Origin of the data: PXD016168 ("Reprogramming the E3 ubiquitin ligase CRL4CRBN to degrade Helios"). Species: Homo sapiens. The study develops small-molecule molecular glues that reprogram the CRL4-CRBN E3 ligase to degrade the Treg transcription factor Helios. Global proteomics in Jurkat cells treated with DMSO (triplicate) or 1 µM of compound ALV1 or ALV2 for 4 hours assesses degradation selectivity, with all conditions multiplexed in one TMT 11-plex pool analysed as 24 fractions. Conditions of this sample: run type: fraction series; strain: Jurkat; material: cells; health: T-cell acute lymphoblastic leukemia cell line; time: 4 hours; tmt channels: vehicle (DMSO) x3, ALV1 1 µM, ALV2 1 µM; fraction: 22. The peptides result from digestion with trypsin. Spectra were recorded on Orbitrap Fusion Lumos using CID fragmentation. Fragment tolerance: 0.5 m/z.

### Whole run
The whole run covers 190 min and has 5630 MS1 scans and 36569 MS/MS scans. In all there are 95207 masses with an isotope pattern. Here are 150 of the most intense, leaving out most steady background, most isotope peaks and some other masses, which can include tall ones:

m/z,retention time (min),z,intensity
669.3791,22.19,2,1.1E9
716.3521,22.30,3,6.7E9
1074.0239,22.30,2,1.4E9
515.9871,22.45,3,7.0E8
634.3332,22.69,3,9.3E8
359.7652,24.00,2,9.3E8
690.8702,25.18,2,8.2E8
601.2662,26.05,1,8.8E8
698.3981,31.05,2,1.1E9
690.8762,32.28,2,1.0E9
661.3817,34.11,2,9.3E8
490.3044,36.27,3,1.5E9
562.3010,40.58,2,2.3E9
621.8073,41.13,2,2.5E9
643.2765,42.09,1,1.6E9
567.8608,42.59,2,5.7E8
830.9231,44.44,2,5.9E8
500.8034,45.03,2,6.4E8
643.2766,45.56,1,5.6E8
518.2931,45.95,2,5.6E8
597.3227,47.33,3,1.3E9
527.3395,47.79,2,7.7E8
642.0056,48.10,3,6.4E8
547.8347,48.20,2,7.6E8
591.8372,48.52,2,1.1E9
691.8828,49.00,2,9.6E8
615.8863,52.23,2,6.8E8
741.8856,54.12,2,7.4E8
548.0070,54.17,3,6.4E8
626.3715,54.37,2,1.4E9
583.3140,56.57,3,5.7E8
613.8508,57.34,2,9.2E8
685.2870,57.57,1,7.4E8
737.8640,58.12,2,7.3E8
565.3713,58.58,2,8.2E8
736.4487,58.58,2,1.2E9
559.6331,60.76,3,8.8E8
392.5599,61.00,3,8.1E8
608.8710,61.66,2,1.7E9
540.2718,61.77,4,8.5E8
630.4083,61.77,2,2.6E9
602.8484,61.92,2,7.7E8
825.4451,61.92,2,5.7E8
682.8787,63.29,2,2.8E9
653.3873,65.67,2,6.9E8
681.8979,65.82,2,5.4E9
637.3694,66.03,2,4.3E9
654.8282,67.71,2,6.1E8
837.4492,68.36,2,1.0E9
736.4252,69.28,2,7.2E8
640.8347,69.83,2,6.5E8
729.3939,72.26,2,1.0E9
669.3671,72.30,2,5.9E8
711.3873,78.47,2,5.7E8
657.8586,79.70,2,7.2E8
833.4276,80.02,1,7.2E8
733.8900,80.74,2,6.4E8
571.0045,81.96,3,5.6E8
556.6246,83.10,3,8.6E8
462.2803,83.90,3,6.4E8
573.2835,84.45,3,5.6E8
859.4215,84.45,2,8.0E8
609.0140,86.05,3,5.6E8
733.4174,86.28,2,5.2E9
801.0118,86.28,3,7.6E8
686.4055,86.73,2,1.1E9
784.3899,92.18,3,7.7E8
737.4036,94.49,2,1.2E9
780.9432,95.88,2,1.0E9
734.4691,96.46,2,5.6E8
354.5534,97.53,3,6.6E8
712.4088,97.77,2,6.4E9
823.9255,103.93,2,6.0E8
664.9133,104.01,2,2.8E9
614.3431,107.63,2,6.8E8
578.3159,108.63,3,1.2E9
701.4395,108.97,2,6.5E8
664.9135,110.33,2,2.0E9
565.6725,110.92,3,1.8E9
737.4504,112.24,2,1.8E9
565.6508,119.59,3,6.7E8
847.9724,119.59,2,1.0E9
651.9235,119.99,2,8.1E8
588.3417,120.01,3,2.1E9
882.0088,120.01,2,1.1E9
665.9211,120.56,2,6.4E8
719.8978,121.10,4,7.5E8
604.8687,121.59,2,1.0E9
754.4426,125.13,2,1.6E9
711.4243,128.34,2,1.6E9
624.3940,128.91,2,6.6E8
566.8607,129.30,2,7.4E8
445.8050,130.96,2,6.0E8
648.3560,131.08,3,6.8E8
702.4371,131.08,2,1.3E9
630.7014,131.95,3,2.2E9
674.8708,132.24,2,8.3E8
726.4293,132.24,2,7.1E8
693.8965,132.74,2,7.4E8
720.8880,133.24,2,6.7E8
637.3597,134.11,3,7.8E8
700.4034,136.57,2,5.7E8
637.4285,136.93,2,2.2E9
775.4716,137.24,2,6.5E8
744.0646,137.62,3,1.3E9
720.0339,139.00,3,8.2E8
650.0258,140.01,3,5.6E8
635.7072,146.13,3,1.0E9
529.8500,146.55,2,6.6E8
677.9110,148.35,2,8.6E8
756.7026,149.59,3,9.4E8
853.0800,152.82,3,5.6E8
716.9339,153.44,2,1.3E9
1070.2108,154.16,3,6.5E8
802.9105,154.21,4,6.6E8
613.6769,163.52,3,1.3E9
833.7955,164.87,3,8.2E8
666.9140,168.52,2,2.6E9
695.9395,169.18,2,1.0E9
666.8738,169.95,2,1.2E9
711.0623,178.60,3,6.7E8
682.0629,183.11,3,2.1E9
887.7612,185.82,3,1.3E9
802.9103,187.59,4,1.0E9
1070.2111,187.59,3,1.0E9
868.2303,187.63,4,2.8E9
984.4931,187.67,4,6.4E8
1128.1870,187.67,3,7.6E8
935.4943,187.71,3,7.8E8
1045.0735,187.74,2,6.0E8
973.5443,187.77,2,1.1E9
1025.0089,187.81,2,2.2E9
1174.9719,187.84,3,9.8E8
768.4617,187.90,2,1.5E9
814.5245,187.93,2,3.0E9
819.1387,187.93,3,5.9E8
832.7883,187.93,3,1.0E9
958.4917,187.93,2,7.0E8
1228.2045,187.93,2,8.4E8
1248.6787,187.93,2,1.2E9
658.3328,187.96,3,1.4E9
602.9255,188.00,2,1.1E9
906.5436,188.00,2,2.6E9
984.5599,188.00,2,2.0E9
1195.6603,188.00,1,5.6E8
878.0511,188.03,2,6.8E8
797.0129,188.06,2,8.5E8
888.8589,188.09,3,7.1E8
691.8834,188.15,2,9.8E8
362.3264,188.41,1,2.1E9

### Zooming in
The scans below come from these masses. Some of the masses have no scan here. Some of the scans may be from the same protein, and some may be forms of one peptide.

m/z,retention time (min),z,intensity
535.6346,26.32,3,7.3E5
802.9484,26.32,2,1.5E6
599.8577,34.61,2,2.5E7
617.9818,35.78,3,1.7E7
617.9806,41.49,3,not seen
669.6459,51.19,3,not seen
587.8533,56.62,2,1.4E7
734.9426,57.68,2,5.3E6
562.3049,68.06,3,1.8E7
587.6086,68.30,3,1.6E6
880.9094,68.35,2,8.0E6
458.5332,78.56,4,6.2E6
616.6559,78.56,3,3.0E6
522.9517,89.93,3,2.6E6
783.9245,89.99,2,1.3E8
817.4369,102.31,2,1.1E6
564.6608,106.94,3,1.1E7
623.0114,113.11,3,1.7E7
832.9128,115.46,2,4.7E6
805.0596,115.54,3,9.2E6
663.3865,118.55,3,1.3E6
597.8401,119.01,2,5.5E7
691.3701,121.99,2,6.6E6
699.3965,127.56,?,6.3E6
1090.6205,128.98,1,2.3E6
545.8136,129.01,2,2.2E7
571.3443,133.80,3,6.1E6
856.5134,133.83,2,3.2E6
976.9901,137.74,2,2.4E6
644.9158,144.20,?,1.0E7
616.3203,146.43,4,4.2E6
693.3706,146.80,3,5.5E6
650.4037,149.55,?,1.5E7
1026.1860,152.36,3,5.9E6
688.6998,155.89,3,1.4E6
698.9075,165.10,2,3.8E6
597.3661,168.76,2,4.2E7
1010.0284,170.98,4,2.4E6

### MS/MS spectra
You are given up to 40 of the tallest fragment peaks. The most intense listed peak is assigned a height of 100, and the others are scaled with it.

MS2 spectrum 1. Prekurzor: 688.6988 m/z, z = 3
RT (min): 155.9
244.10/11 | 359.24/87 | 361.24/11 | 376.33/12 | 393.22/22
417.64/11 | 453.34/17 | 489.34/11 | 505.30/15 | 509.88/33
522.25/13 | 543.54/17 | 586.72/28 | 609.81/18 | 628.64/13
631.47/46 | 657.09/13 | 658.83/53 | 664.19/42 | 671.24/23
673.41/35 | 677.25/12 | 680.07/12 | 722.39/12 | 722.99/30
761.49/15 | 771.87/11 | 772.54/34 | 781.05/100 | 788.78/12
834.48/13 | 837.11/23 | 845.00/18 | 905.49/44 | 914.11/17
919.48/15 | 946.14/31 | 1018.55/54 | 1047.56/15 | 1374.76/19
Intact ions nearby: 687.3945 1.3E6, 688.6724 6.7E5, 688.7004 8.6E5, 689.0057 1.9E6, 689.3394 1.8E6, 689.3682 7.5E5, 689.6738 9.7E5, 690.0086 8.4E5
Fragment ions: none
Peptide call: no reliable match

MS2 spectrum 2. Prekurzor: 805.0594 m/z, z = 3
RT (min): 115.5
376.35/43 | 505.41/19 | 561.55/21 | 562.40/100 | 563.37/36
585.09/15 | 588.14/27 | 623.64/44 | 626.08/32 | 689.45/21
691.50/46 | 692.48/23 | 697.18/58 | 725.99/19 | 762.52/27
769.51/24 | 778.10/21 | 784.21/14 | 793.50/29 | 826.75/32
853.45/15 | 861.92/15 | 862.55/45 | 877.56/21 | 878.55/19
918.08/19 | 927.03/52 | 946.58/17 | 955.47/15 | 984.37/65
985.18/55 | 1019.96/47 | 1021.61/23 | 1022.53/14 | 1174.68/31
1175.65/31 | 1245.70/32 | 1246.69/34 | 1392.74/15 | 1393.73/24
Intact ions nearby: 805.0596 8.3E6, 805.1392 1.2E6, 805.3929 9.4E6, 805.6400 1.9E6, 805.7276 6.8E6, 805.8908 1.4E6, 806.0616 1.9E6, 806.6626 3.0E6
Fragment ions:
376.35,y1
505.41,y2
562.40,y3
691.50,y4
762.52,y5
877.56,y6
1021.61,y8
585.09,y9²⁺
689.45,b4
946.58,b6
1174.68,b8
1245.70,b9
623.64,b9²⁺
1392.74,b10
697.18,b10²⁺
826.75,b13²⁺
861.92,b14²⁺
563.37,y3 M+1
692.48,y4 M+1
1022.53,y8 M+1
Peptide call: (tmt)-LC(cam)SVEQDLAM(ox)GSDAEGEK(tmt)
Certainty: 0.99
Runners-up: none
From: Syntaxin-binding protein 2 (STXBP2, Q15833)

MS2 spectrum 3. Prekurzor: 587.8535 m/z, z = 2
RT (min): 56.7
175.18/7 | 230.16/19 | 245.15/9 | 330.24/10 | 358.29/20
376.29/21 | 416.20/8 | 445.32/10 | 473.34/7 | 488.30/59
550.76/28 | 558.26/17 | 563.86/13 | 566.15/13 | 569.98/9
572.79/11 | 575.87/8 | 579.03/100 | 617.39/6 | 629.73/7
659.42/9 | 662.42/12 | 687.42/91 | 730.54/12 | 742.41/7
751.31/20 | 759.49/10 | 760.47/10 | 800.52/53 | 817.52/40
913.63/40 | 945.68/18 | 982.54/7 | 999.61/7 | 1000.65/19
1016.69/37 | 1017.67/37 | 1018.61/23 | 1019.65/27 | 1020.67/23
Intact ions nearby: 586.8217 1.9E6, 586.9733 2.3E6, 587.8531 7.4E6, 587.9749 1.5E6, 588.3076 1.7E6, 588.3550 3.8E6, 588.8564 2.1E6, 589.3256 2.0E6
Fragment ions:
175.18,y1
488.30,y4
617.39,y5
730.54,y6
817.52,y7
358.29,b1
445.32,b2
558.26,b3
687.42,b4
800.52,b5
913.63,b6
1000.65,b7
245.15,y2-NH3
982.54,b7-H2O
330.24,a1
659.42,a4
579.03,precursor-H2O²⁺
Peptide call: (tmt)-QSLEIISR
Certainty: 0.99
Runners-up: none
From: Induced myeloid leukemia cell differentiation protein Mcl-1 (MCL1, Q07820)

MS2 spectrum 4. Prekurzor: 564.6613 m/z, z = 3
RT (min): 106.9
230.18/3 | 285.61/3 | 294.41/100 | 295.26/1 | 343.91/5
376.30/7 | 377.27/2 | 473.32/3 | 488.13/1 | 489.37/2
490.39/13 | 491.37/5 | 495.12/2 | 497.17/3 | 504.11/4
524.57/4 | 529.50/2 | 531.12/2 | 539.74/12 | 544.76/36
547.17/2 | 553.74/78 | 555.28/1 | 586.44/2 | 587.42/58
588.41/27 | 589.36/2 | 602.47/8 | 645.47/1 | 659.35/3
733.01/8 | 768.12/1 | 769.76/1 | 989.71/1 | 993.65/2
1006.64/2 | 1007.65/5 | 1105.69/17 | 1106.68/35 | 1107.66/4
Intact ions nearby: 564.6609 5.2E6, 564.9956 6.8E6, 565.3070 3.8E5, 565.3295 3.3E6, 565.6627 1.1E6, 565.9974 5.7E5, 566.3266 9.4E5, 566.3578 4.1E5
Fragment ions:
490.39,y2
587.42,y3
294.41,y3²⁺
343.91,y4²⁺
524.57,y7²⁺
489.37,b4
645.47,b5
1006.64,b8
504.11,b8²⁺
1105.69,b9
553.74,b9²⁺
473.32,y2-NH3
544.76,b9-H2O²⁺ or b9-NH3²⁺
491.37,y2 M+1
588.41,y3 M+1
Peptide call: LDFLRPYTVPNK(tmt)
Certainty: 0.99
Runners-up: none
From: Proteasome subunit beta type-7 (PSMB7, Q99436)

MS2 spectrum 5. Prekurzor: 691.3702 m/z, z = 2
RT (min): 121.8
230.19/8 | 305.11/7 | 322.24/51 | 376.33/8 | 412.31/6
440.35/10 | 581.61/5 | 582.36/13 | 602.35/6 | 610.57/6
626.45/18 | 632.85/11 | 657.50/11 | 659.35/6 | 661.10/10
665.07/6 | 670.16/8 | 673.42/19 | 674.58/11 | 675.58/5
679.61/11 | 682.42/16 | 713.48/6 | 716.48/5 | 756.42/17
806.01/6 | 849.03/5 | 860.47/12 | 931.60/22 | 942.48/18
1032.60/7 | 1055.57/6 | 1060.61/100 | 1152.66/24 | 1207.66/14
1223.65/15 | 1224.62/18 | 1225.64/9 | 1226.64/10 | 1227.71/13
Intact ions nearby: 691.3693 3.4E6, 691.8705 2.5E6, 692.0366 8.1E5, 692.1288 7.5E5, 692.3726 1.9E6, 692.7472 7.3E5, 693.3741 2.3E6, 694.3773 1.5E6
Fragment ions:
322.24,y2
756.42,y6
942.48,y8
1055.57,y9
440.35,b2
626.45,b4
713.48,b5
860.47,b6
931.60,b7
1060.61,b8
1207.66,b9
305.11,y2-NH3
412.31,a2
1032.60,a8
682.42,precursor-H2O²⁺
Peptide call: (tmt)-PLGESFAEFR
Certainty: 0.99
Runners-up: none
From: Synergin gamma (SYNRG, Q9UMZ2)

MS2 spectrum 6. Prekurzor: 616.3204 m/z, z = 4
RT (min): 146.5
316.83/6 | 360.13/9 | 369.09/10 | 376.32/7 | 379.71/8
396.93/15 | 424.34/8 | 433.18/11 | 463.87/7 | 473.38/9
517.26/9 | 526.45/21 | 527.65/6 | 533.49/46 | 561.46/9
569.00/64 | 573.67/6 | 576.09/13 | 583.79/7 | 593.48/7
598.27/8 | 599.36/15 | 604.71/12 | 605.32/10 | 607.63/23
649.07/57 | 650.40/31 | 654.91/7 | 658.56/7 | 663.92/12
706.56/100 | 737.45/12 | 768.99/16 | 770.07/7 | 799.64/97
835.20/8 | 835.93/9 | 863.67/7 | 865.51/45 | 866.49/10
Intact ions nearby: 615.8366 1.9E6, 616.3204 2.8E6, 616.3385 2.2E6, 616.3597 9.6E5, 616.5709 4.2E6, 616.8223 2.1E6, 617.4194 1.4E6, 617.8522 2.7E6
Fragment ions:
463.87,y8²⁺
569.00,y10²⁺
379.71,y10³⁺
649.07,y11²⁺
706.56,y12²⁺
799.64,y13²⁺
533.49,y13³⁺
863.67,y14²⁺
576.09,y14³⁺
605.32,y15³⁺
650.40,b4
737.45,b5
865.51,b6
663.92,b9²⁺
768.99,b11²⁺
561.46,b3-H2O
654.91,b9-H2O²⁺
433.18,y11³⁺ or b6²⁺
866.49,b6 M+1
Peptide call: (tmt)-VYSASQWDC(cam)PLGLIPHPHR
Certainty: 0.90
Runners-up: none
From: DNA damage-binding protein 2 (DDB2, Q92466)

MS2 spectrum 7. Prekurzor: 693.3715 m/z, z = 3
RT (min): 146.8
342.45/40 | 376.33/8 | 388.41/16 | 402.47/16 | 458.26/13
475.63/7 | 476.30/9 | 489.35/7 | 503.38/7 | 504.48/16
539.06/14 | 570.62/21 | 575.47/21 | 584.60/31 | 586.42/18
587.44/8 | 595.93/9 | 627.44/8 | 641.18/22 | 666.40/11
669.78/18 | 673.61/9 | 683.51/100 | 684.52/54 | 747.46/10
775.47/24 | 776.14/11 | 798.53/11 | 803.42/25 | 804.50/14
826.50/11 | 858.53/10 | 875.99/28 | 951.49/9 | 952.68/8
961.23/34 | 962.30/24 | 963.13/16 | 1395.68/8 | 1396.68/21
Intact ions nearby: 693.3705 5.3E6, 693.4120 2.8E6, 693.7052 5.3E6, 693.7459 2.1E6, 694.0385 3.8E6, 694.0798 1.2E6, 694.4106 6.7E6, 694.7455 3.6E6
Fragment ions:
376.33,y1
489.35,y2
586.42,y3
683.51,y4
342.45,y4²⁺
798.53,y5
503.38,b2
666.40,b3
803.42,b4
402.47,b4²⁺
475.63,b5²⁺
504.48,b6²⁺
584.60,b7²⁺
641.18,b8²⁺
1395.68,b9
575.47,b7-H2O²⁺
775.47,a4
587.44,y3 M+1
684.52,y4 M+1
804.50,b4 M+1
Peptide call: (tmt)-LC(cam)YHFGC(cam)LDPPLK(tmt)
Certainty: 0.99
Runners-up: none
From: PHD finger protein 14 (PHF14, O94880)

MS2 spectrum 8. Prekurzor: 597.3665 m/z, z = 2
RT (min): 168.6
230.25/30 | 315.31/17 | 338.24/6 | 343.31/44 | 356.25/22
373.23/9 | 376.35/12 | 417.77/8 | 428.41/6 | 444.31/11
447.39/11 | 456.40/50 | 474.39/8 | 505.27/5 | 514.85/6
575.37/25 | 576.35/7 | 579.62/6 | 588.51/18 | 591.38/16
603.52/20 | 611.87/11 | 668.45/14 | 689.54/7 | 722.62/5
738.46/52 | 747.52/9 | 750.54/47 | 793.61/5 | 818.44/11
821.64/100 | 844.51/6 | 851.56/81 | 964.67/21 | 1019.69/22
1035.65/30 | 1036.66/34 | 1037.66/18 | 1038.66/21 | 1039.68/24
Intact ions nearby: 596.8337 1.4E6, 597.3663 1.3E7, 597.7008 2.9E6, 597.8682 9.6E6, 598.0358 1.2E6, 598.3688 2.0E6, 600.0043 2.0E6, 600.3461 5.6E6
Fragment ions:
373.23,y3
444.31,y4
591.38,y5
738.46,y6
851.56,y7
343.31,b1
456.40,b2
603.52,b3
750.54,b4
821.64,b5
1019.69,b7
356.25,y3-NH3
315.31,a1
428.41,a2
575.37,a3
722.62,a4
793.61,a5
588.51,precursor-H2O²⁺
Peptide call: (tmt)-LLFFAPTR
Certainty: 0.99
Runners-up: none
From: Induced myeloid leukemia cell differentiation protein Mcl-1 (MCL1, Q07820)

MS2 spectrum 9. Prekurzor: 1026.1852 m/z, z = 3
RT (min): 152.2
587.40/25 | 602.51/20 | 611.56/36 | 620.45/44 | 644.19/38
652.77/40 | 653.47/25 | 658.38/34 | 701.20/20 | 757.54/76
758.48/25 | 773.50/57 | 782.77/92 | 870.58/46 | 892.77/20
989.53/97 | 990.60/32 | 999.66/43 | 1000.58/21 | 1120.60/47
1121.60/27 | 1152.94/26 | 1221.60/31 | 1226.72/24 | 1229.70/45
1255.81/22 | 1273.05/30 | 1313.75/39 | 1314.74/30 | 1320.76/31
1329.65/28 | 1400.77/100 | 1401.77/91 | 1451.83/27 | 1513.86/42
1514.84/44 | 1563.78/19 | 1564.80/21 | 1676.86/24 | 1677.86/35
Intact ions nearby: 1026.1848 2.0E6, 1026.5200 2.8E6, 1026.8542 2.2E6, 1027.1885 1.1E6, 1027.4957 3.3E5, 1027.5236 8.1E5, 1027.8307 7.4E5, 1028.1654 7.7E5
Fragment ions:
620.45,y6
870.58,y8
999.66,y9
1226.72,y11
1313.75,y12
1400.77,y13
701.20,y13²⁺
1513.86,y14
653.47,y18³⁺
1152.94,y21²⁺
587.40,b5
658.38,b6
773.50,b7
989.53,b9
1120.60,b10
1221.60,b11
1563.78,b14
782.77,b14²⁺
1676.86,b15
1273.05,b23²⁺
1329.65,b24²⁺
1451.83,b27²⁺
602.51,y6-H2O or b11-H2O²⁺
757.54,y7 or y14²⁺
990.60,b9 M+1
1000.58,y9 M+1
1121.60,b10 M+1
1314.74,y12 M+1
1401.77,y13 M+1
1514.84,y14 M+1
1564.80,b14 M+1
Peptide call: (tmt)-GAGTAADTDMTTQLISSNLELHSLSTGR
Certainty: 0.99
Runners-up: none
From: Proteasome subunit beta type-7 (PSMB7, Q99436)

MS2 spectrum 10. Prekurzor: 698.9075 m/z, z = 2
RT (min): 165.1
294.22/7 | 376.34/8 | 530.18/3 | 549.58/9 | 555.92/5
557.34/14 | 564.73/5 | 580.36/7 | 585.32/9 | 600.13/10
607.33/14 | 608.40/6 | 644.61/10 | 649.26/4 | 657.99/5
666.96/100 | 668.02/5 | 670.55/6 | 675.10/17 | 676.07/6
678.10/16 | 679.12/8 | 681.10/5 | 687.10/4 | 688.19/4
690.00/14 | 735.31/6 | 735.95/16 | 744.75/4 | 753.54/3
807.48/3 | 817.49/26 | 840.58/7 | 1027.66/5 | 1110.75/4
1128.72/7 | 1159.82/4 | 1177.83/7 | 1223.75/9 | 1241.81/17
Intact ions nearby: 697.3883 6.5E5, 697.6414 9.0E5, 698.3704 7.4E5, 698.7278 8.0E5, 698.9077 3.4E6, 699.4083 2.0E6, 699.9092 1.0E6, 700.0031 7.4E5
Fragment ions:
580.36,y5
840.58,y7
557.34,b3
670.55,b4
817.49,b5
1027.66,b7
1128.72,b8
1241.81,b9
1110.75,b8-H2O
1223.75,b9-H2O
690.00,precursor-H2O²⁺
Peptide call: (tmt)-VLDIM(ox)PLTLH
Certainty: 0.99
Runners-up: none
From: ATP-dependent RNA helicase DDX24 (DDX24, Q9GZR7)

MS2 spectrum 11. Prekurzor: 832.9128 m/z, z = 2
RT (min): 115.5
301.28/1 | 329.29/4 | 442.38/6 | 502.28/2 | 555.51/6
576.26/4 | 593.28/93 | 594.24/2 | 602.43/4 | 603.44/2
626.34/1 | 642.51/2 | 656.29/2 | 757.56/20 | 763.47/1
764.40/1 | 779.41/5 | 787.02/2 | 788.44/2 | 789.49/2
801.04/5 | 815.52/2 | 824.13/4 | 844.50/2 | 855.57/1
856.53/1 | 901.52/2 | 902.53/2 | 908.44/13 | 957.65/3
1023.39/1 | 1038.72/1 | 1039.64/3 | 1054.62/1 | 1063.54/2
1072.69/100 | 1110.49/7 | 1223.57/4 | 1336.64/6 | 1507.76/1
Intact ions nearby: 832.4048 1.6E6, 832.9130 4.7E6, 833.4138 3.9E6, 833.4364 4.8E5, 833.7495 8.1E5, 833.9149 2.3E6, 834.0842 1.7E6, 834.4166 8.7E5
Fragment ions:
593.28,y4
908.44,y7
1110.49,y9
1223.57,y10
1336.64,y11
329.29,b1
442.38,b2
555.51,b3
642.51,b4
757.56,b5
957.65,b7
1072.69,b8
576.26,y4-NH3
1054.62,b8-H2O
301.28,a1
824.13,precursor-H2O²⁺
594.24,y4 M+1
Peptide call: (tmt)-VLISDSLDPC(cam)C(cam)R(cit)
Certainty: 0.40
Runners-up: none
From: D-3-phosphoglycerate dehydrogenase (PHGDH, O43175), if the peptide is right

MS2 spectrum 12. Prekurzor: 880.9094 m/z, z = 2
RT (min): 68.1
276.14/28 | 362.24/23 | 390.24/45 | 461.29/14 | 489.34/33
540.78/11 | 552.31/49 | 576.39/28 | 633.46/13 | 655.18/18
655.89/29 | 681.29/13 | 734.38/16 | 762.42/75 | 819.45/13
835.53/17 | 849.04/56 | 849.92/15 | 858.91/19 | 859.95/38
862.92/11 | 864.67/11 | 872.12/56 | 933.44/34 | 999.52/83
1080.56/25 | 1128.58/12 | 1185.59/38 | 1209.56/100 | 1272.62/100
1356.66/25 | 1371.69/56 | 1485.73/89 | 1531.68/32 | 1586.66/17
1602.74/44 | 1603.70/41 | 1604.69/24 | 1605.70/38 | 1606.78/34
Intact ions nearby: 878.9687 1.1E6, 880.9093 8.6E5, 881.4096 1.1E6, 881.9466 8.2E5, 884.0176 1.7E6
Fragment ions:
276.14,y2
552.31,y4
681.29,y5
999.52,y8
1128.58,y9
1185.59,y10
1272.62,y11
1371.69,y12
390.24,b1
489.34,b2
576.39,b3
633.46,b4
762.42,b5
819.45,b6
933.44,b7
1080.56,b8
1209.56,b9
1356.66,b10
1485.73,b11
1586.66,b12
362.24,a1
461.29,a2
734.38,a5
872.12,precursor-H2O²⁺
Peptide call: (tmt)-C(cam)VSGEGNFEFETR
Certainty: 0.99
Runners-up: none
From: Docking protein 2 (DOK2, O60496)

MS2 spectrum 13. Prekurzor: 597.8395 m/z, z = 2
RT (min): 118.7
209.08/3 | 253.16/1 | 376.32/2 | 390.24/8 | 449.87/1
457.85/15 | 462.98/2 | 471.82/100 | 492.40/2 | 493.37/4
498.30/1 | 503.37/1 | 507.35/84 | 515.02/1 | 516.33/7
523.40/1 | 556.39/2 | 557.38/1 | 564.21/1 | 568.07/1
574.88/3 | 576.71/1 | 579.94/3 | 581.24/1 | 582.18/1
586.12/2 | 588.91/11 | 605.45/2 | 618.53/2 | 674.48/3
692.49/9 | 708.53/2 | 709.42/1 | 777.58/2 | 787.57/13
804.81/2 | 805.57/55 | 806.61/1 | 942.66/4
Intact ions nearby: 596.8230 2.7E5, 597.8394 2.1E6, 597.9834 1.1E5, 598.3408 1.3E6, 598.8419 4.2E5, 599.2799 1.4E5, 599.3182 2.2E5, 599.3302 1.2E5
Fragment ions:
253.16,y2
390.24,y3
492.40,b2
605.45,b3
692.49,b4
805.57,b5
942.66,b6
471.82,b6²⁺
507.35,b7²⁺
674.48,b4-H2O
787.57,b5-H2O
588.91,precursor-H2O²⁺
806.61,b5 M+1
Peptide call: (tmt)-YVLSLHAY
Certainty: 0.99
Runners-up: none
From: Receptor-type tyrosine-protein phosphatase C (PTPRC, P08575)

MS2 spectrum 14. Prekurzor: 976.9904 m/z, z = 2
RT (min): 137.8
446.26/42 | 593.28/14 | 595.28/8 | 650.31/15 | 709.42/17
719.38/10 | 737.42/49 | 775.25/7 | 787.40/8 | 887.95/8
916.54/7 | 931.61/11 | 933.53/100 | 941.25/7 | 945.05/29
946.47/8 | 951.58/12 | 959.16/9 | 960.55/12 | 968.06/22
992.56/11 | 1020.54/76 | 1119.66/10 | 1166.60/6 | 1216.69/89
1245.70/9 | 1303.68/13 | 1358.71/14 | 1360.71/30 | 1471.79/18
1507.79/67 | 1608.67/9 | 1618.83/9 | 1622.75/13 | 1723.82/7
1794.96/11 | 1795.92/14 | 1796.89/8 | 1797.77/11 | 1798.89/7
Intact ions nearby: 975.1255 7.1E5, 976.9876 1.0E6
Fragment ions:
595.28,y4
933.53,y7
1119.66,y9
1216.69,y10
1303.68,y11
1360.71,y12
1507.79,y13
1622.75,y14
446.26,b2
593.28,b3
650.31,b4
737.42,b5
1020.54,b8
1245.70,b10
1358.71,b11
1471.79,b12
1618.83,b13
916.54,y7-NH3
719.38,b5-H2O
709.42,a5
992.56,a8
968.06,precursor-H2O²⁺
Peptide call: (tmt)-TDFGSPGEPQIIFC(cam)R
Certainty: 0.99
Runners-up: none
From: Receptor-type tyrosine-protein phosphatase C (PTPRC, P08575)

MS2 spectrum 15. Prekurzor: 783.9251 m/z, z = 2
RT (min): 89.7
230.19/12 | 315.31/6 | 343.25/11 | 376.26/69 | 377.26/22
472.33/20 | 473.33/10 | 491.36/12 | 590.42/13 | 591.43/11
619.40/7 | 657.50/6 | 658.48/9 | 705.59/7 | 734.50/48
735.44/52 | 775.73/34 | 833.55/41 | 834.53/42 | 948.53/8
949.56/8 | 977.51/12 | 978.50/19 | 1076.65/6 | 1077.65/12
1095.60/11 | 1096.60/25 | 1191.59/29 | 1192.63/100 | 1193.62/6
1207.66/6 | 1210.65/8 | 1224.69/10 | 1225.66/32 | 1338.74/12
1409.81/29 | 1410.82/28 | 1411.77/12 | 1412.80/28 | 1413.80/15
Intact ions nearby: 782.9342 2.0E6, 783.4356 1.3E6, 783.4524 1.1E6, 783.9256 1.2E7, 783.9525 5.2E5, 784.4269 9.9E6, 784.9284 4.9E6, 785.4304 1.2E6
Fragment ions:
376.26,y1
491.36,y2
590.42,y3
833.55,y5
948.53,y6
1095.60,y7
1224.69,y8
343.25,b1
472.33,b2
619.40,b3
734.50,b4
977.51,b6
1076.65,b7
1191.59,b8
1077.65,y7-H2O
1207.66,y8-NH3
315.31,a1
949.56,a6
377.26,y1 M+1
Peptide call: (tmt)-IEFDNEVDK(tmt)
Certainty: 0.99
Runners-up: none
From: Receptor-type tyrosine-protein phosphatase C (PTPRC, P08575)

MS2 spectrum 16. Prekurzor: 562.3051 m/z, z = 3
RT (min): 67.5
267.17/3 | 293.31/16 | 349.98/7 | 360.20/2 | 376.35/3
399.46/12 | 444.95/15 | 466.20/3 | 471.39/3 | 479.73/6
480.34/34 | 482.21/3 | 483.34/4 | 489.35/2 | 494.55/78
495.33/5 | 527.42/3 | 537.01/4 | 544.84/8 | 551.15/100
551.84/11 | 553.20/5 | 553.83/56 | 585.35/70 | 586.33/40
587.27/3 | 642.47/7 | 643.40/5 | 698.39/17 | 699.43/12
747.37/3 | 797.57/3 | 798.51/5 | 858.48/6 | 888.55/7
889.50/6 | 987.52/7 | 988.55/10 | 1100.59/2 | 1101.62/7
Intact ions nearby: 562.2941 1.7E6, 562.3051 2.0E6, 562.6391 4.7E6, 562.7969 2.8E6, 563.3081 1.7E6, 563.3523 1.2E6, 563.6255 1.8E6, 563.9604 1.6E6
Fragment ions:
360.20,y3
585.35,y5
293.31,y5²⁺
698.39,y6
349.98,y6²⁺
797.57,y7
399.46,y7²⁺
471.39,b2
888.55,b6
444.95,b6²⁺
987.52,b7
494.55,b7²⁺
1100.59,b8
551.15,b8²⁺
Peptide call: (tmt)-QIDAC(cam)AVIPQGQR
Certainty: 0.99
Runners-up: none
From: Serine protease FAM111A (FAM111A, Q96PZ2)

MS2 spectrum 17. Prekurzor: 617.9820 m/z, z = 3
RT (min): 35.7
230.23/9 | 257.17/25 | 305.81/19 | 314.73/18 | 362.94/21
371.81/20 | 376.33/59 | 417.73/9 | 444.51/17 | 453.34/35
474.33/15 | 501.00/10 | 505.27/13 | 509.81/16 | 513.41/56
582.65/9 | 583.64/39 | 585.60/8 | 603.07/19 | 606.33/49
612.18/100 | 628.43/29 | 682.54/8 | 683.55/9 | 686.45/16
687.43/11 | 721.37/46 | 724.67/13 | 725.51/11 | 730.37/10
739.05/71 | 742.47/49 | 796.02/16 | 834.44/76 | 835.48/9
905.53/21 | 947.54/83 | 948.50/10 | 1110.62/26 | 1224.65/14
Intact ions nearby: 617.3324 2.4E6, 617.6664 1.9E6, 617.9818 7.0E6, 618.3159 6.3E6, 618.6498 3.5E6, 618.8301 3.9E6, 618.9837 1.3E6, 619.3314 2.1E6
Fragment ions:
376.33,y1
513.41,y2
257.17,y2²⁺
628.43,y3
314.73,y3²⁺
742.47,y4
371.81,y4²⁺
905.53,y5
453.34,y5²⁺
509.81,y6²⁺
505.27,b2
721.37,b4
834.44,b5
417.73,b5²⁺
947.54,b6
474.33,b6²⁺
1110.62,b7
1224.65,b8
739.05,b10²⁺
612.18,precursor-H2O³⁺
835.48,b5 M+1
948.50,b6 M+1
Peptide call: (tmt)-C(cam)DSEILYNN(deam)HK(tmt)
Certainty: 0.99
Runners-up: none
From: Receptor-type tyrosine-protein phosphatase C (PTPRC, P08575)

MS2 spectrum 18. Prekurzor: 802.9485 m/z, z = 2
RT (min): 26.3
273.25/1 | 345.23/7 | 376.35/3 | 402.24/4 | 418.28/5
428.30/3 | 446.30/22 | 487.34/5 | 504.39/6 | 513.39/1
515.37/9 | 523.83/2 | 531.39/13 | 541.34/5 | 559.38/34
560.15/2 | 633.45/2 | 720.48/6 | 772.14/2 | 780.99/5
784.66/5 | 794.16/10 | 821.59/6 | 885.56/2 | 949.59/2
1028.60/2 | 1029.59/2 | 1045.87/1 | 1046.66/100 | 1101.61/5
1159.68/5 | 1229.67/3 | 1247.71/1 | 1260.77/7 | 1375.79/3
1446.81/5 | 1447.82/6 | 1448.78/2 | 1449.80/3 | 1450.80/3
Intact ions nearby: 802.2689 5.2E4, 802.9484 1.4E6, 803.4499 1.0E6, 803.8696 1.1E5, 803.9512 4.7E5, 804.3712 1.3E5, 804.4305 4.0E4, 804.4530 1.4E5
Fragment ions:
376.35,y1
504.39,y2
633.45,y3
720.48,y4
821.59,y5
949.59,y6
1046.66,y7
1159.68,y8
1260.77,y9
345.23,b1
446.30,b2
559.38,b3
784.66,b5
885.56,b6
1101.61,b8
1229.67,b9
487.34,y2-NH3
402.24,y5-H2O²⁺
1028.60,y7-H2O
428.30,b2-H2O
541.34,b3-H2O
418.28,a2
531.39,a3
794.16,precursor-H2O²⁺
Peptide call: (tmt)-DTIPQTSEQK(tmt)
Certainty: 0.99
Runners-up: none
From: Synergin gamma (SYNRG, Q9UMZ2)

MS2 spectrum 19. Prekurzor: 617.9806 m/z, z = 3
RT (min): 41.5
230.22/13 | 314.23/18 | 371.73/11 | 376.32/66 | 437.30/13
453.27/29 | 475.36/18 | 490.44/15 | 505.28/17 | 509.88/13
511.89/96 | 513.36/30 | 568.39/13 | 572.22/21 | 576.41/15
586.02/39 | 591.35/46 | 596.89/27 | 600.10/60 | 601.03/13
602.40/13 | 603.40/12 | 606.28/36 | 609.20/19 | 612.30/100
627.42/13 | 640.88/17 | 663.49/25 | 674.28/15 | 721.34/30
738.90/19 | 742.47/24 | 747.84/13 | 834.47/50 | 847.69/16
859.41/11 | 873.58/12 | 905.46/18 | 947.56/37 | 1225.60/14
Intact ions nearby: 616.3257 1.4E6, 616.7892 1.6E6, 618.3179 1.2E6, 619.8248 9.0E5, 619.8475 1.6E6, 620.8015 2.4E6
Same precursor as scan 17, but 6 min later. A modification may sit on another residue here, which would move the fragments between the two sites. Shared peaks include that scan's y1, y2, y3²⁺, y4, y4²⁺, y5, y5²⁺ and y6²⁺.
Fragment ions:
376.32,y1
513.36,y2
627.42,y3
314.23,y3²⁺
742.47,y4
371.73,y4²⁺
905.46,y5
453.27,y5²⁺
509.88,y6²⁺
674.28,y9²⁺
505.28,b2
721.34,b4
834.47,b5
947.56,b6
1225.60,b8
738.90,b10²⁺
612.30,precursor-H2O³⁺
Peptide call: (tmt)-C(cam)DSEILYN(deam)NHK(tmt)
Certainty: 0.99
Runners-up: none
From: Receptor-type tyrosine-protein phosphatase C (PTPRC, P08575)

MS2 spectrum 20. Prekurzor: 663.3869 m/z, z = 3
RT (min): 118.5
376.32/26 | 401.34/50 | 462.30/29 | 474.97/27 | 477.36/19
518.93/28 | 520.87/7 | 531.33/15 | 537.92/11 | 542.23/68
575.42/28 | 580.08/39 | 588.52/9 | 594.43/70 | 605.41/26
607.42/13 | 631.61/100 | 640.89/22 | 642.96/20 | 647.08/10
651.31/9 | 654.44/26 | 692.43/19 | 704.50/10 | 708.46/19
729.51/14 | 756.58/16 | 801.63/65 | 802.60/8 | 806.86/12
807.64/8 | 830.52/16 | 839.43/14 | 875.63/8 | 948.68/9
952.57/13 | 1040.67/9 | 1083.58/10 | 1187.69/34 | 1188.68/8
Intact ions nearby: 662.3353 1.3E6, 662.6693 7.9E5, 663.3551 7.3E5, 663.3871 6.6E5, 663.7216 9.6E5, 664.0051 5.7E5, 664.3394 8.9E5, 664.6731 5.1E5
Fragment ions:
376.32,y1
477.36,y2
605.41,y3
704.50,y4
801.63,y5
401.34,y5²⁺
948.68,y6
474.97,y6²⁺
531.33,y7²⁺
580.08,y8²⁺
830.52,b5
1040.67,b7
520.87,b7²⁺
1187.69,b8
594.43,b8²⁺
642.96,b9²⁺
692.43,b10²⁺
756.58,b11²⁺
806.86,b12²⁺ or y12-H2O²⁺
802.60,y5 M+1
1188.68,b8 M+1
Peptide call: K(tmt)DEDIPLFPVQTK(tmt)
Certainty: 0.90
Runners-up: (tmt)-KDEDIPLFPVQTK(tmt) (0.05)
Positional isomers that this scan does not fully resolve.
From: ATP-dependent RNA helicase DDX24 (DDX24, Q9GZR7)

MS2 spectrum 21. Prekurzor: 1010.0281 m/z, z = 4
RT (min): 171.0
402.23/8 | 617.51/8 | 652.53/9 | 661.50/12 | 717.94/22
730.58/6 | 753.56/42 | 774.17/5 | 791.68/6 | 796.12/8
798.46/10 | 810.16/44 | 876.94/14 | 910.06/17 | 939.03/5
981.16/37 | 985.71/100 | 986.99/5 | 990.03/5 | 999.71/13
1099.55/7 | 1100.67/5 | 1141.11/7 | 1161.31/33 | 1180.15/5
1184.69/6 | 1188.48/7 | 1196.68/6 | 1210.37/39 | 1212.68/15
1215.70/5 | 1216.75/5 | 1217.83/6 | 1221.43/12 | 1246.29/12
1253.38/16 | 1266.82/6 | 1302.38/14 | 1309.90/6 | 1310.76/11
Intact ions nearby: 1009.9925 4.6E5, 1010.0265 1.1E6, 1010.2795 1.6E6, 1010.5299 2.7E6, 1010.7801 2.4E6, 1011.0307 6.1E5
Fragment ions:
617.51,y4
730.58,y5
999.71,y8
1310.76,y11
774.17,y13²⁺
1210.37,y21²⁺
1266.82,y22²⁺
1302.38,y23²⁺
402.23,b2
1184.69,b9
661.50,b10²⁺
717.94,b11²⁺
753.56,b12²⁺
986.99,b16²⁺
1161.31,b19²⁺
1196.68,b20²⁺
1246.29,b21²⁺
876.94,b22³⁺
910.06,b23³⁺
939.03,b24³⁺
1141.11,b30³⁺
1221.43,b33³⁺
1212.68,y11-H3PO4
1217.83,y22-H3PO4²⁺
1253.38,y23-H3PO4²⁺
1309.90,y24-H3PO4²⁺
652.53,b10-H2O²⁺
981.16,b26-H3PO4³⁺
810.16,b13²⁺ or y15-H3PO4²⁺
985.71,precursor-H3PO4⁴⁺
Peptide call: (tmt)-GDPQQQSITHIAIPQEAYNAVHVSGS(ph)PTALAAVK(tmt)
Certainty: 0.80
Runners-up: (tmt)-GDPQQQSITHIAIPQEAYNAVHVS(ph)GSPTALAAVK(tmt) (0.10)
Positional isomers that this scan does not fully resolve.
From: Transcriptional regulator QRICH1 (QRICH1, Q2TAL8)

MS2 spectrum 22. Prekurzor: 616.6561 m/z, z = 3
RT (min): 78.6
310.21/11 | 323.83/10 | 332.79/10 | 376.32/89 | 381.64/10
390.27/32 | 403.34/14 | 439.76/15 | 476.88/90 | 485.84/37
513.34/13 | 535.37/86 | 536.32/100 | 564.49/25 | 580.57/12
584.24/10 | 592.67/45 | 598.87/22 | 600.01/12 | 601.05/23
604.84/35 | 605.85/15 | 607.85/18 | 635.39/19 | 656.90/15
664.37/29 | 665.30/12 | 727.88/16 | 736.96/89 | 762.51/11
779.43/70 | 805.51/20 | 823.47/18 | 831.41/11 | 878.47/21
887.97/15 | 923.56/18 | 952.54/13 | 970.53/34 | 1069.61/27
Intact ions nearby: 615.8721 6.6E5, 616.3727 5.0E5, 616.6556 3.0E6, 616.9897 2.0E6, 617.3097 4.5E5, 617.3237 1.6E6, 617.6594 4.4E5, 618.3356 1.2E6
Fragment ions:
376.32,y1
536.32,y2
664.37,y3
332.79,y3²⁺
779.43,y4
390.27,y4²⁺
878.47,y5
439.76,y5²⁺
513.34,y6²⁺
635.39,b6
823.47,b8
970.53,b9
485.84,b9²⁺
1069.61,b10
535.37,b10²⁺
592.67,b11²⁺
656.90,b12²⁺
736.96,b13²⁺
403.34,b8-H2O²⁺
952.54,b9-H2O
476.88,b9-H2O²⁺
727.88,b13-H2O²⁺
310.21,a3
665.30,y3 M+1
Peptide call: HAELIASTFVDQC(cam)K(tmt)
Certainty: 0.99
Runners-up: none
From: Ataxin-10 (ATXN10, Q9UBB4)

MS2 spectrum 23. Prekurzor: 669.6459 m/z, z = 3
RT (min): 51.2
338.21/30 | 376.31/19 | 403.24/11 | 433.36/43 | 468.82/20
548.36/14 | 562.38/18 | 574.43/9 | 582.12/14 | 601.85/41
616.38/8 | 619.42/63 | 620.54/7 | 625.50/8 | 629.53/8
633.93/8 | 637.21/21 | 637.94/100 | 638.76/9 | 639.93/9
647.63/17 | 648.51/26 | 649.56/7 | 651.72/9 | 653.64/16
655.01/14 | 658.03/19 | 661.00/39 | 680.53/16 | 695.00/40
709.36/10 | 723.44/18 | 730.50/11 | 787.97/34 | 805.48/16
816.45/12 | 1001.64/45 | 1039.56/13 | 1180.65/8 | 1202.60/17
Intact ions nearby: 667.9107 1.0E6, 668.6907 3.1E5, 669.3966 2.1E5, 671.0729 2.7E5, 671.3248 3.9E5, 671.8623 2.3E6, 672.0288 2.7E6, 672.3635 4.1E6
Fragment ions:
376.31,y1
433.36,y2
562.38,y3
619.42,y4
805.48,y5
403.24,y5²⁺
1039.56,b9
1202.60,b10
601.85,b10²⁺
695.00,b11²⁺
723.44,b12²⁺
787.97,b13²⁺
816.45,b14²⁺
620.54,y4 M+1
Peptide call: HGDQEIC(cam)AQYWGEGK(tmt)
Certainty: 0.99
Runners-up: none
From: Receptor-type tyrosine-protein phosphatase C (PTPRC, P08575)

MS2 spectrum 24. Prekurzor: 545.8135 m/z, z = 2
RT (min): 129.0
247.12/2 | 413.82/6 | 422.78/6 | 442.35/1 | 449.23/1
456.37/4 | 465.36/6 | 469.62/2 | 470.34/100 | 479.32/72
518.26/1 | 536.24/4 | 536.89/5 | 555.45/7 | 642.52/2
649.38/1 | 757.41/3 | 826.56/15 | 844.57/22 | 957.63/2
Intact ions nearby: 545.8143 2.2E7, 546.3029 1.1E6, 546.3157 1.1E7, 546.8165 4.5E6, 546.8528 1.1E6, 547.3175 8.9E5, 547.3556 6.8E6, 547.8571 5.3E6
Fragment ions:
247.12,y2
449.23,y4
536.24,y5
649.38,y6
442.35,b2
555.45,b3
642.52,b4
757.41,b5
844.57,b6
957.63,b7
518.26,y5-H2O
826.56,b6-H2O
536.89,precursor-H2O²⁺
Peptide call: (tmt)-VLISDSLD
Certainty: 0.99
Runners-up: none
From: D-3-phosphoglycerate dehydrogenase (PHGDH, O43175)

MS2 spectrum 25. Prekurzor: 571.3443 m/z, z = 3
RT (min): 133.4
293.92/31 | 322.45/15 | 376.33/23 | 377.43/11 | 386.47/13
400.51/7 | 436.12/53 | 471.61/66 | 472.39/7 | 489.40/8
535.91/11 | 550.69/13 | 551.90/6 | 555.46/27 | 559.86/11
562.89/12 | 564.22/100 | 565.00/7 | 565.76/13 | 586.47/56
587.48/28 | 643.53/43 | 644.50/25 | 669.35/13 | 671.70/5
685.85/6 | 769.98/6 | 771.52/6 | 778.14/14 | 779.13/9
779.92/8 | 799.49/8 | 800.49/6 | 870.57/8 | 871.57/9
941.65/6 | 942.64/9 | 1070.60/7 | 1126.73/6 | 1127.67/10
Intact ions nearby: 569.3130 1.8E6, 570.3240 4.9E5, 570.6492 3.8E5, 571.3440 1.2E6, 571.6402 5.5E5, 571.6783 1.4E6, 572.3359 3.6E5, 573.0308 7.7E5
Fragment ions:
376.33,y1
489.40,y2
586.47,y3
293.92,y3²⁺
643.53,y4
322.45,y4²⁺
771.52,y5
386.47,y5²⁺
555.46,b3
799.49,b5
870.57,b6
436.12,b6²⁺
941.65,b7
471.61,b7²⁺
1126.73,b9
564.22,b9²⁺
565.76,precursor-H2O³⁺
587.48,y3 M+1
Peptide call: (tmt)-PEVMIAAQGPLK(tmt)
Certainty: 0.99
Runners-up: none
From: Receptor-type tyrosine-protein phosphatase C (PTPRC, P08575)

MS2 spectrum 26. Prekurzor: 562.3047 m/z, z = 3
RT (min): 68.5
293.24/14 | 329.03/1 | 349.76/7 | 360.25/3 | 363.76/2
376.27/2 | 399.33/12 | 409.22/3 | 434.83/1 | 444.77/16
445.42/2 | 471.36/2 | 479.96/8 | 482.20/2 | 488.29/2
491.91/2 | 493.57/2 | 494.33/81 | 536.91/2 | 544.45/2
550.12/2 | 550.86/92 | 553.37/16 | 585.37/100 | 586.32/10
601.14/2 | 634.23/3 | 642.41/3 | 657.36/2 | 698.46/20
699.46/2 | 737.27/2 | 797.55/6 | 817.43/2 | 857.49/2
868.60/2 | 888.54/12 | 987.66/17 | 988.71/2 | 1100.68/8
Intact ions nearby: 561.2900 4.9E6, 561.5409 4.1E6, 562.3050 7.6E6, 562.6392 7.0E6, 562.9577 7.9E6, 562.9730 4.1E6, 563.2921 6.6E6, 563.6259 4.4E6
The same precursor as scan 16. Shared peaks include that scan's b8, y3, y5, y5²⁺, y6, y6²⁺, y7 and y7²⁺.
Fragment ions:
360.25,y3
488.29,y4
585.37,y5
293.24,y5²⁺
698.46,y6
349.76,y6²⁺
797.55,y7
399.33,y7²⁺
868.60,y8
817.43,b5
409.22,b5²⁺
888.54,b6
444.77,b6²⁺
987.66,b7
494.33,b7²⁺
1100.68,b8
699.46,y6 M+1
988.71,b7 M+1
Peptide call: (tmt)-QIDAC(cam)AVIPQGQR
Certainty: 0.99
Runners-up: none
From: Serine protease FAM111A (FAM111A, Q96PZ2)

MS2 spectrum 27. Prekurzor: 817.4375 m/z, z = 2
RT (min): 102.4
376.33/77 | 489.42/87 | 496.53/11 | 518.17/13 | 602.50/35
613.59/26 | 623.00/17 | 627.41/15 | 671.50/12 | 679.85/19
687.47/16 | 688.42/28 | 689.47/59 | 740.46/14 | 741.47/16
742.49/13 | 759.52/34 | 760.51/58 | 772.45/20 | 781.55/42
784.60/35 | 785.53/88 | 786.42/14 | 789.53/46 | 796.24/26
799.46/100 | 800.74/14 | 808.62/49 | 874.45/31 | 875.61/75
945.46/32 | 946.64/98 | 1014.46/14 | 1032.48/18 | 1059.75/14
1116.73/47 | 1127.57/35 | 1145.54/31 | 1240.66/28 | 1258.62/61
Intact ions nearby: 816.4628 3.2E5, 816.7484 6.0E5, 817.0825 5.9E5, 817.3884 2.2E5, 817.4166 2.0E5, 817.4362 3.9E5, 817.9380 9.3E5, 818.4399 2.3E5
Fragment ions:
376.33,y1
489.42,y2
602.50,y3
689.47,y4
760.51,y5
875.61,y6
946.64,y7
1059.75,y8
1116.73,y9
623.00,y10²⁺
687.47,y11²⁺
518.17,b4
688.42,b6
759.52,b7
874.45,b8
945.46,b9
1032.48,b10
1145.54,b11
1258.62,b12
671.50,y4-H2O
741.47,b7-H2O
1014.46,b10-H2O
1127.57,b11-H2O
1240.66,b12-H2O
808.62,precursor-H2O²⁺
Peptide call: MEEQGLADASLLK(tmt)
Certainty: 0.99
Runners-up: none
From: Ataxin-10 (ATXN10, Q9UBB4)

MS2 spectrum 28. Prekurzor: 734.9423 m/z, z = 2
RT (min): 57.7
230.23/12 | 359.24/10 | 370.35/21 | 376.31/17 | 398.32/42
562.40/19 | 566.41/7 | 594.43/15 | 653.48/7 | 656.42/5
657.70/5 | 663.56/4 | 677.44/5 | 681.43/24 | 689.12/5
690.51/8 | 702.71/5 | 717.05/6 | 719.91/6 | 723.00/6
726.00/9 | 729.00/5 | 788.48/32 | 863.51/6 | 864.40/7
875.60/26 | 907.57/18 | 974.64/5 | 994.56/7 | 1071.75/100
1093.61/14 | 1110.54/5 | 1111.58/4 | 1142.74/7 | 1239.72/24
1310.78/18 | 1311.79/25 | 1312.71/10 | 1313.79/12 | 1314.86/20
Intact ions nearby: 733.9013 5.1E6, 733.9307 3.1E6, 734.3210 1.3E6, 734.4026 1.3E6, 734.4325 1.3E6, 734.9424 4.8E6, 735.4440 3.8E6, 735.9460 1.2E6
Fragment ions:
376.31,y1
562.40,y3
788.48,y5
875.60,y6
974.64,y7
1071.75,y8
1142.74,y9
398.32,b2
594.43,b4
681.43,b5
907.57,b7
994.56,b8
1093.61,b9
359.24,y1-NH3
663.56,b5-H2O
370.35,a2
566.41,a4
653.48,a5
726.00,precursor-H2O²⁺
Peptide call: (tmt)-PAPVSPESVK(tmt)
Certainty: 0.99
Runners-up: none
From: Chromosome alignment-maintaining phosphoprotein 1 (CHAMP1, Q96JM3)

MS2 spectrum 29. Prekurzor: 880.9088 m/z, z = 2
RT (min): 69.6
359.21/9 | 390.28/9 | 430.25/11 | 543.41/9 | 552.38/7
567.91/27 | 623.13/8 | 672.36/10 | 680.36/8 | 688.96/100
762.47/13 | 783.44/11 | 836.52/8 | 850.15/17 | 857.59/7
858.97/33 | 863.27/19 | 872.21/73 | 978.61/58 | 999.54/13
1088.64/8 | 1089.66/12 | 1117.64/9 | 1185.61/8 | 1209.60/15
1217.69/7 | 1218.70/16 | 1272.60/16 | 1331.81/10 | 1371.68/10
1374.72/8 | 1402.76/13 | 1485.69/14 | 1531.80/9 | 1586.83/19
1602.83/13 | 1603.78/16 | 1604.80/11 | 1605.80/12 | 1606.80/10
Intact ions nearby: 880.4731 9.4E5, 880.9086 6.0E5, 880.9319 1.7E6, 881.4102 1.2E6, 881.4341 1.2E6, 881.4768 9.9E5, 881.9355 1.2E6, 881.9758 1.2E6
The same precursor as scan 12, but 2 min later. The peaks in common include that scan's b9, b11, b12, y4, y8, y10, y11 and y12.
Fragment ions:
552.38,y4
999.54,y8
1185.61,y10
1272.60,y11
1371.68,y12
390.28,b1
762.47,b5
1209.60,b9
1485.69,b11
1586.83,b12
872.21,precursor-H2O²⁺
Peptide call: (tmt)-C(cam)VSGEGNFEFETR
Certainty: 0.99
Runners-up: none
From: Docking protein 2 (DOK2, O60496)

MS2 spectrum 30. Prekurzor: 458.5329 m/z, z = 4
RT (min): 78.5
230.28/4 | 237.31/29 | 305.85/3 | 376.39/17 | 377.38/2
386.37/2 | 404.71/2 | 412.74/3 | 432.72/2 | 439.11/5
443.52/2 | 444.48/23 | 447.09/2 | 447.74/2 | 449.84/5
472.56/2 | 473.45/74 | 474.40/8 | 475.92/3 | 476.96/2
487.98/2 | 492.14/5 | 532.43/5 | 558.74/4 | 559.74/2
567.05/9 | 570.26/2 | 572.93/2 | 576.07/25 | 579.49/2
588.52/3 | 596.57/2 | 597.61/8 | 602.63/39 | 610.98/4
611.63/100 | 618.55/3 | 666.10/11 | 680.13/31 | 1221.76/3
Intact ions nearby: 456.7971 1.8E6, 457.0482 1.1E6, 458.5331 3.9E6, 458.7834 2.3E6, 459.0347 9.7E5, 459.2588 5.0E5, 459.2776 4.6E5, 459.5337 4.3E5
Fragment ions:
376.39,y1
473.45,y2
237.31,y2²⁺
305.85,y3²⁺
570.26,y8²⁺
618.55,y9²⁺
412.74,y9³⁺
386.37,b1
596.57,b3
475.92,b6²⁺
532.43,b7²⁺
576.07,b8²⁺
1221.76,b9
611.63,b9²⁺
680.13,b10²⁺
666.10,y10-H2O²⁺
444.48,y10-H2O³⁺
567.05,b8-H2O²⁺
602.63,b9-H2O²⁺
377.38,y1 M+1
474.40,y2 M+1
Peptide call: (tmt)-RPLPWALSAHPK(tmt)
Certainty: 0.99
Runners-up: none
From: Methylenetetrahydrofolate reductase (NADPH) (MTHFR, P42898)

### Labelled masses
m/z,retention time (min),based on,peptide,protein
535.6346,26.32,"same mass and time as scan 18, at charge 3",(tmt)-DTIPQTSEQK(tmt),SYNRG
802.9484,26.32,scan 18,(tmt)-DTIPQTSEQK(tmt),SYNRG
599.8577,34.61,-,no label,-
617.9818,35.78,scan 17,(tmt)-C(cam)DSEILYNN(deam)HK(tmt),PTPRC
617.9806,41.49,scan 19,(tmt)-C(cam)DSEILYN(deam)NHK(tmt),PTPRC
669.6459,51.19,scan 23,HGDQEIC(cam)AQYWGEGK(tmt),PTPRC
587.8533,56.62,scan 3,(tmt)-QSLEIISR,MCL1
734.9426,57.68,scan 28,(tmt)-PAPVSPESVK(tmt),CHAMP1
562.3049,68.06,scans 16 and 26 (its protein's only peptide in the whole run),(tmt)-QIDAC(cam)AVIPQGQR,FAM111A (rests on one peptide)
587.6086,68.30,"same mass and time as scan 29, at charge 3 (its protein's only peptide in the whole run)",(tmt)-C(cam)VSGEGNFEFETR,DOK2 (rests on one peptide)
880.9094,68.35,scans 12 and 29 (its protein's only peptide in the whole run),(tmt)-C(cam)VSGEGNFEFETR,DOK2 (rests on one peptide)
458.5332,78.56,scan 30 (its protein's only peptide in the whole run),(tmt)-RPLPWALSAHPK(tmt),MTHFR (rests on one peptide)
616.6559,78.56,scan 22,HAELIASTFVDQC(cam)K(tmt),ATXN10
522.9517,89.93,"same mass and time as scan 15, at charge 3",(tmt)-IEFDNEVDK(tmt),PTPRC
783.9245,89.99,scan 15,(tmt)-IEFDNEVDK(tmt),PTPRC
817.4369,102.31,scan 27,MEEQGLADASLLK(tmt),ATXN10
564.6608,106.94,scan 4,LDFLRPYTVPNK(tmt),PSMB7
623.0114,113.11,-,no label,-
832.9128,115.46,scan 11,(tmt)-VLISDSLDPC(cam)C(cam)R(cit) (only a guess),"PHGDH, if the peptide is right"
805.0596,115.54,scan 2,(tmt)-LC(cam)SVEQDLAM(ox)GSDAEGEK(tmt),STXBP2
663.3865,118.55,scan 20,K(tmt)DEDIPLFPVQTK(tmt) (site uncertain),DDX24
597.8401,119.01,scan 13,(tmt)-YVLSLHAY,PTPRC
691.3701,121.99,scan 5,(tmt)-PLGESFAEFR,SYNRG
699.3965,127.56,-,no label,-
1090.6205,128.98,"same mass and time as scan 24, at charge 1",(tmt)-VLISDSLD,PHGDH
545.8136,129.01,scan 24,(tmt)-VLISDSLD,PHGDH
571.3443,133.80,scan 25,(tmt)-PEVMIAAQGPLK(tmt),PTPRC
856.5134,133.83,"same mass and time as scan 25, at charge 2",(tmt)-PEVMIAAQGPLK(tmt),PTPRC
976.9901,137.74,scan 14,(tmt)-TDFGSPGEPQIIFC(cam)R,PTPRC
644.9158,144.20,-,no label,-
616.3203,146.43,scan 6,(tmt)-VYSASQWDC(cam)PLGLIPHPHR,DDB2
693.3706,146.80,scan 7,(tmt)-LC(cam)YHFGC(cam)LDPPLK(tmt),PHF14
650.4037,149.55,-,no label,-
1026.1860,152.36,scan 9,(tmt)-GAGTAADTDMTTQLISSNLELHSLSTGR,PSMB7
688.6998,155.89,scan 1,no label,-
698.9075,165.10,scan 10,(tmt)-VLDIM(ox)PLTLH,DDX24
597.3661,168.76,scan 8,(tmt)-LLFFAPTR,MCL1
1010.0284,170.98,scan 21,(tmt)-GDPQQQSITHIAIPQEAYNAVHVSGS(ph)PTALAAVK(tmt) (site uncertain),QRICH1

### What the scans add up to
- Scans 3 and 8: 2 peptides of Induced myeloid leukemia cell differentiation protein Mcl-1 (MCL1, Q07820). These scans cover residues 96-103 and 177-184 of its 350 residues.
- Scans 4 and 9: 2 peptides of Proteasome subunit beta type-7 (PSMB7, Q99436). These scans cover residues 88-115 and 226-237 of its 277 residues.
- Scans 5 and 18: 2 peptides of Synergin gamma (SYNRG, Q9UMZ2). These scans cover residues 553-562 and 969-978 of its 1314 residues.
- Scans 10 and 20: 2 peptides of ATP-dependent RNA helicase DDX24 (DDX24, Q9GZR7). These scans cover residues 609-618 and 708-720 of its 859 residues.
- Scans 13, 14, 15, 17, 19, 23 and 25: 6 peptides of Receptor-type tyrosine-protein phosphatase C (PTPRC, P08575). These scans cover residues 367-377, 387-401, 455-462, 1029-1040, 1066-1080 and 1246-1254 of its 1306 residues.
- Scans 22 and 27: 2 peptides of Ataxin-10 (ATXN10, Q9UBB4). These scans cover residues 271-284 and 439-451 of its 475 residues.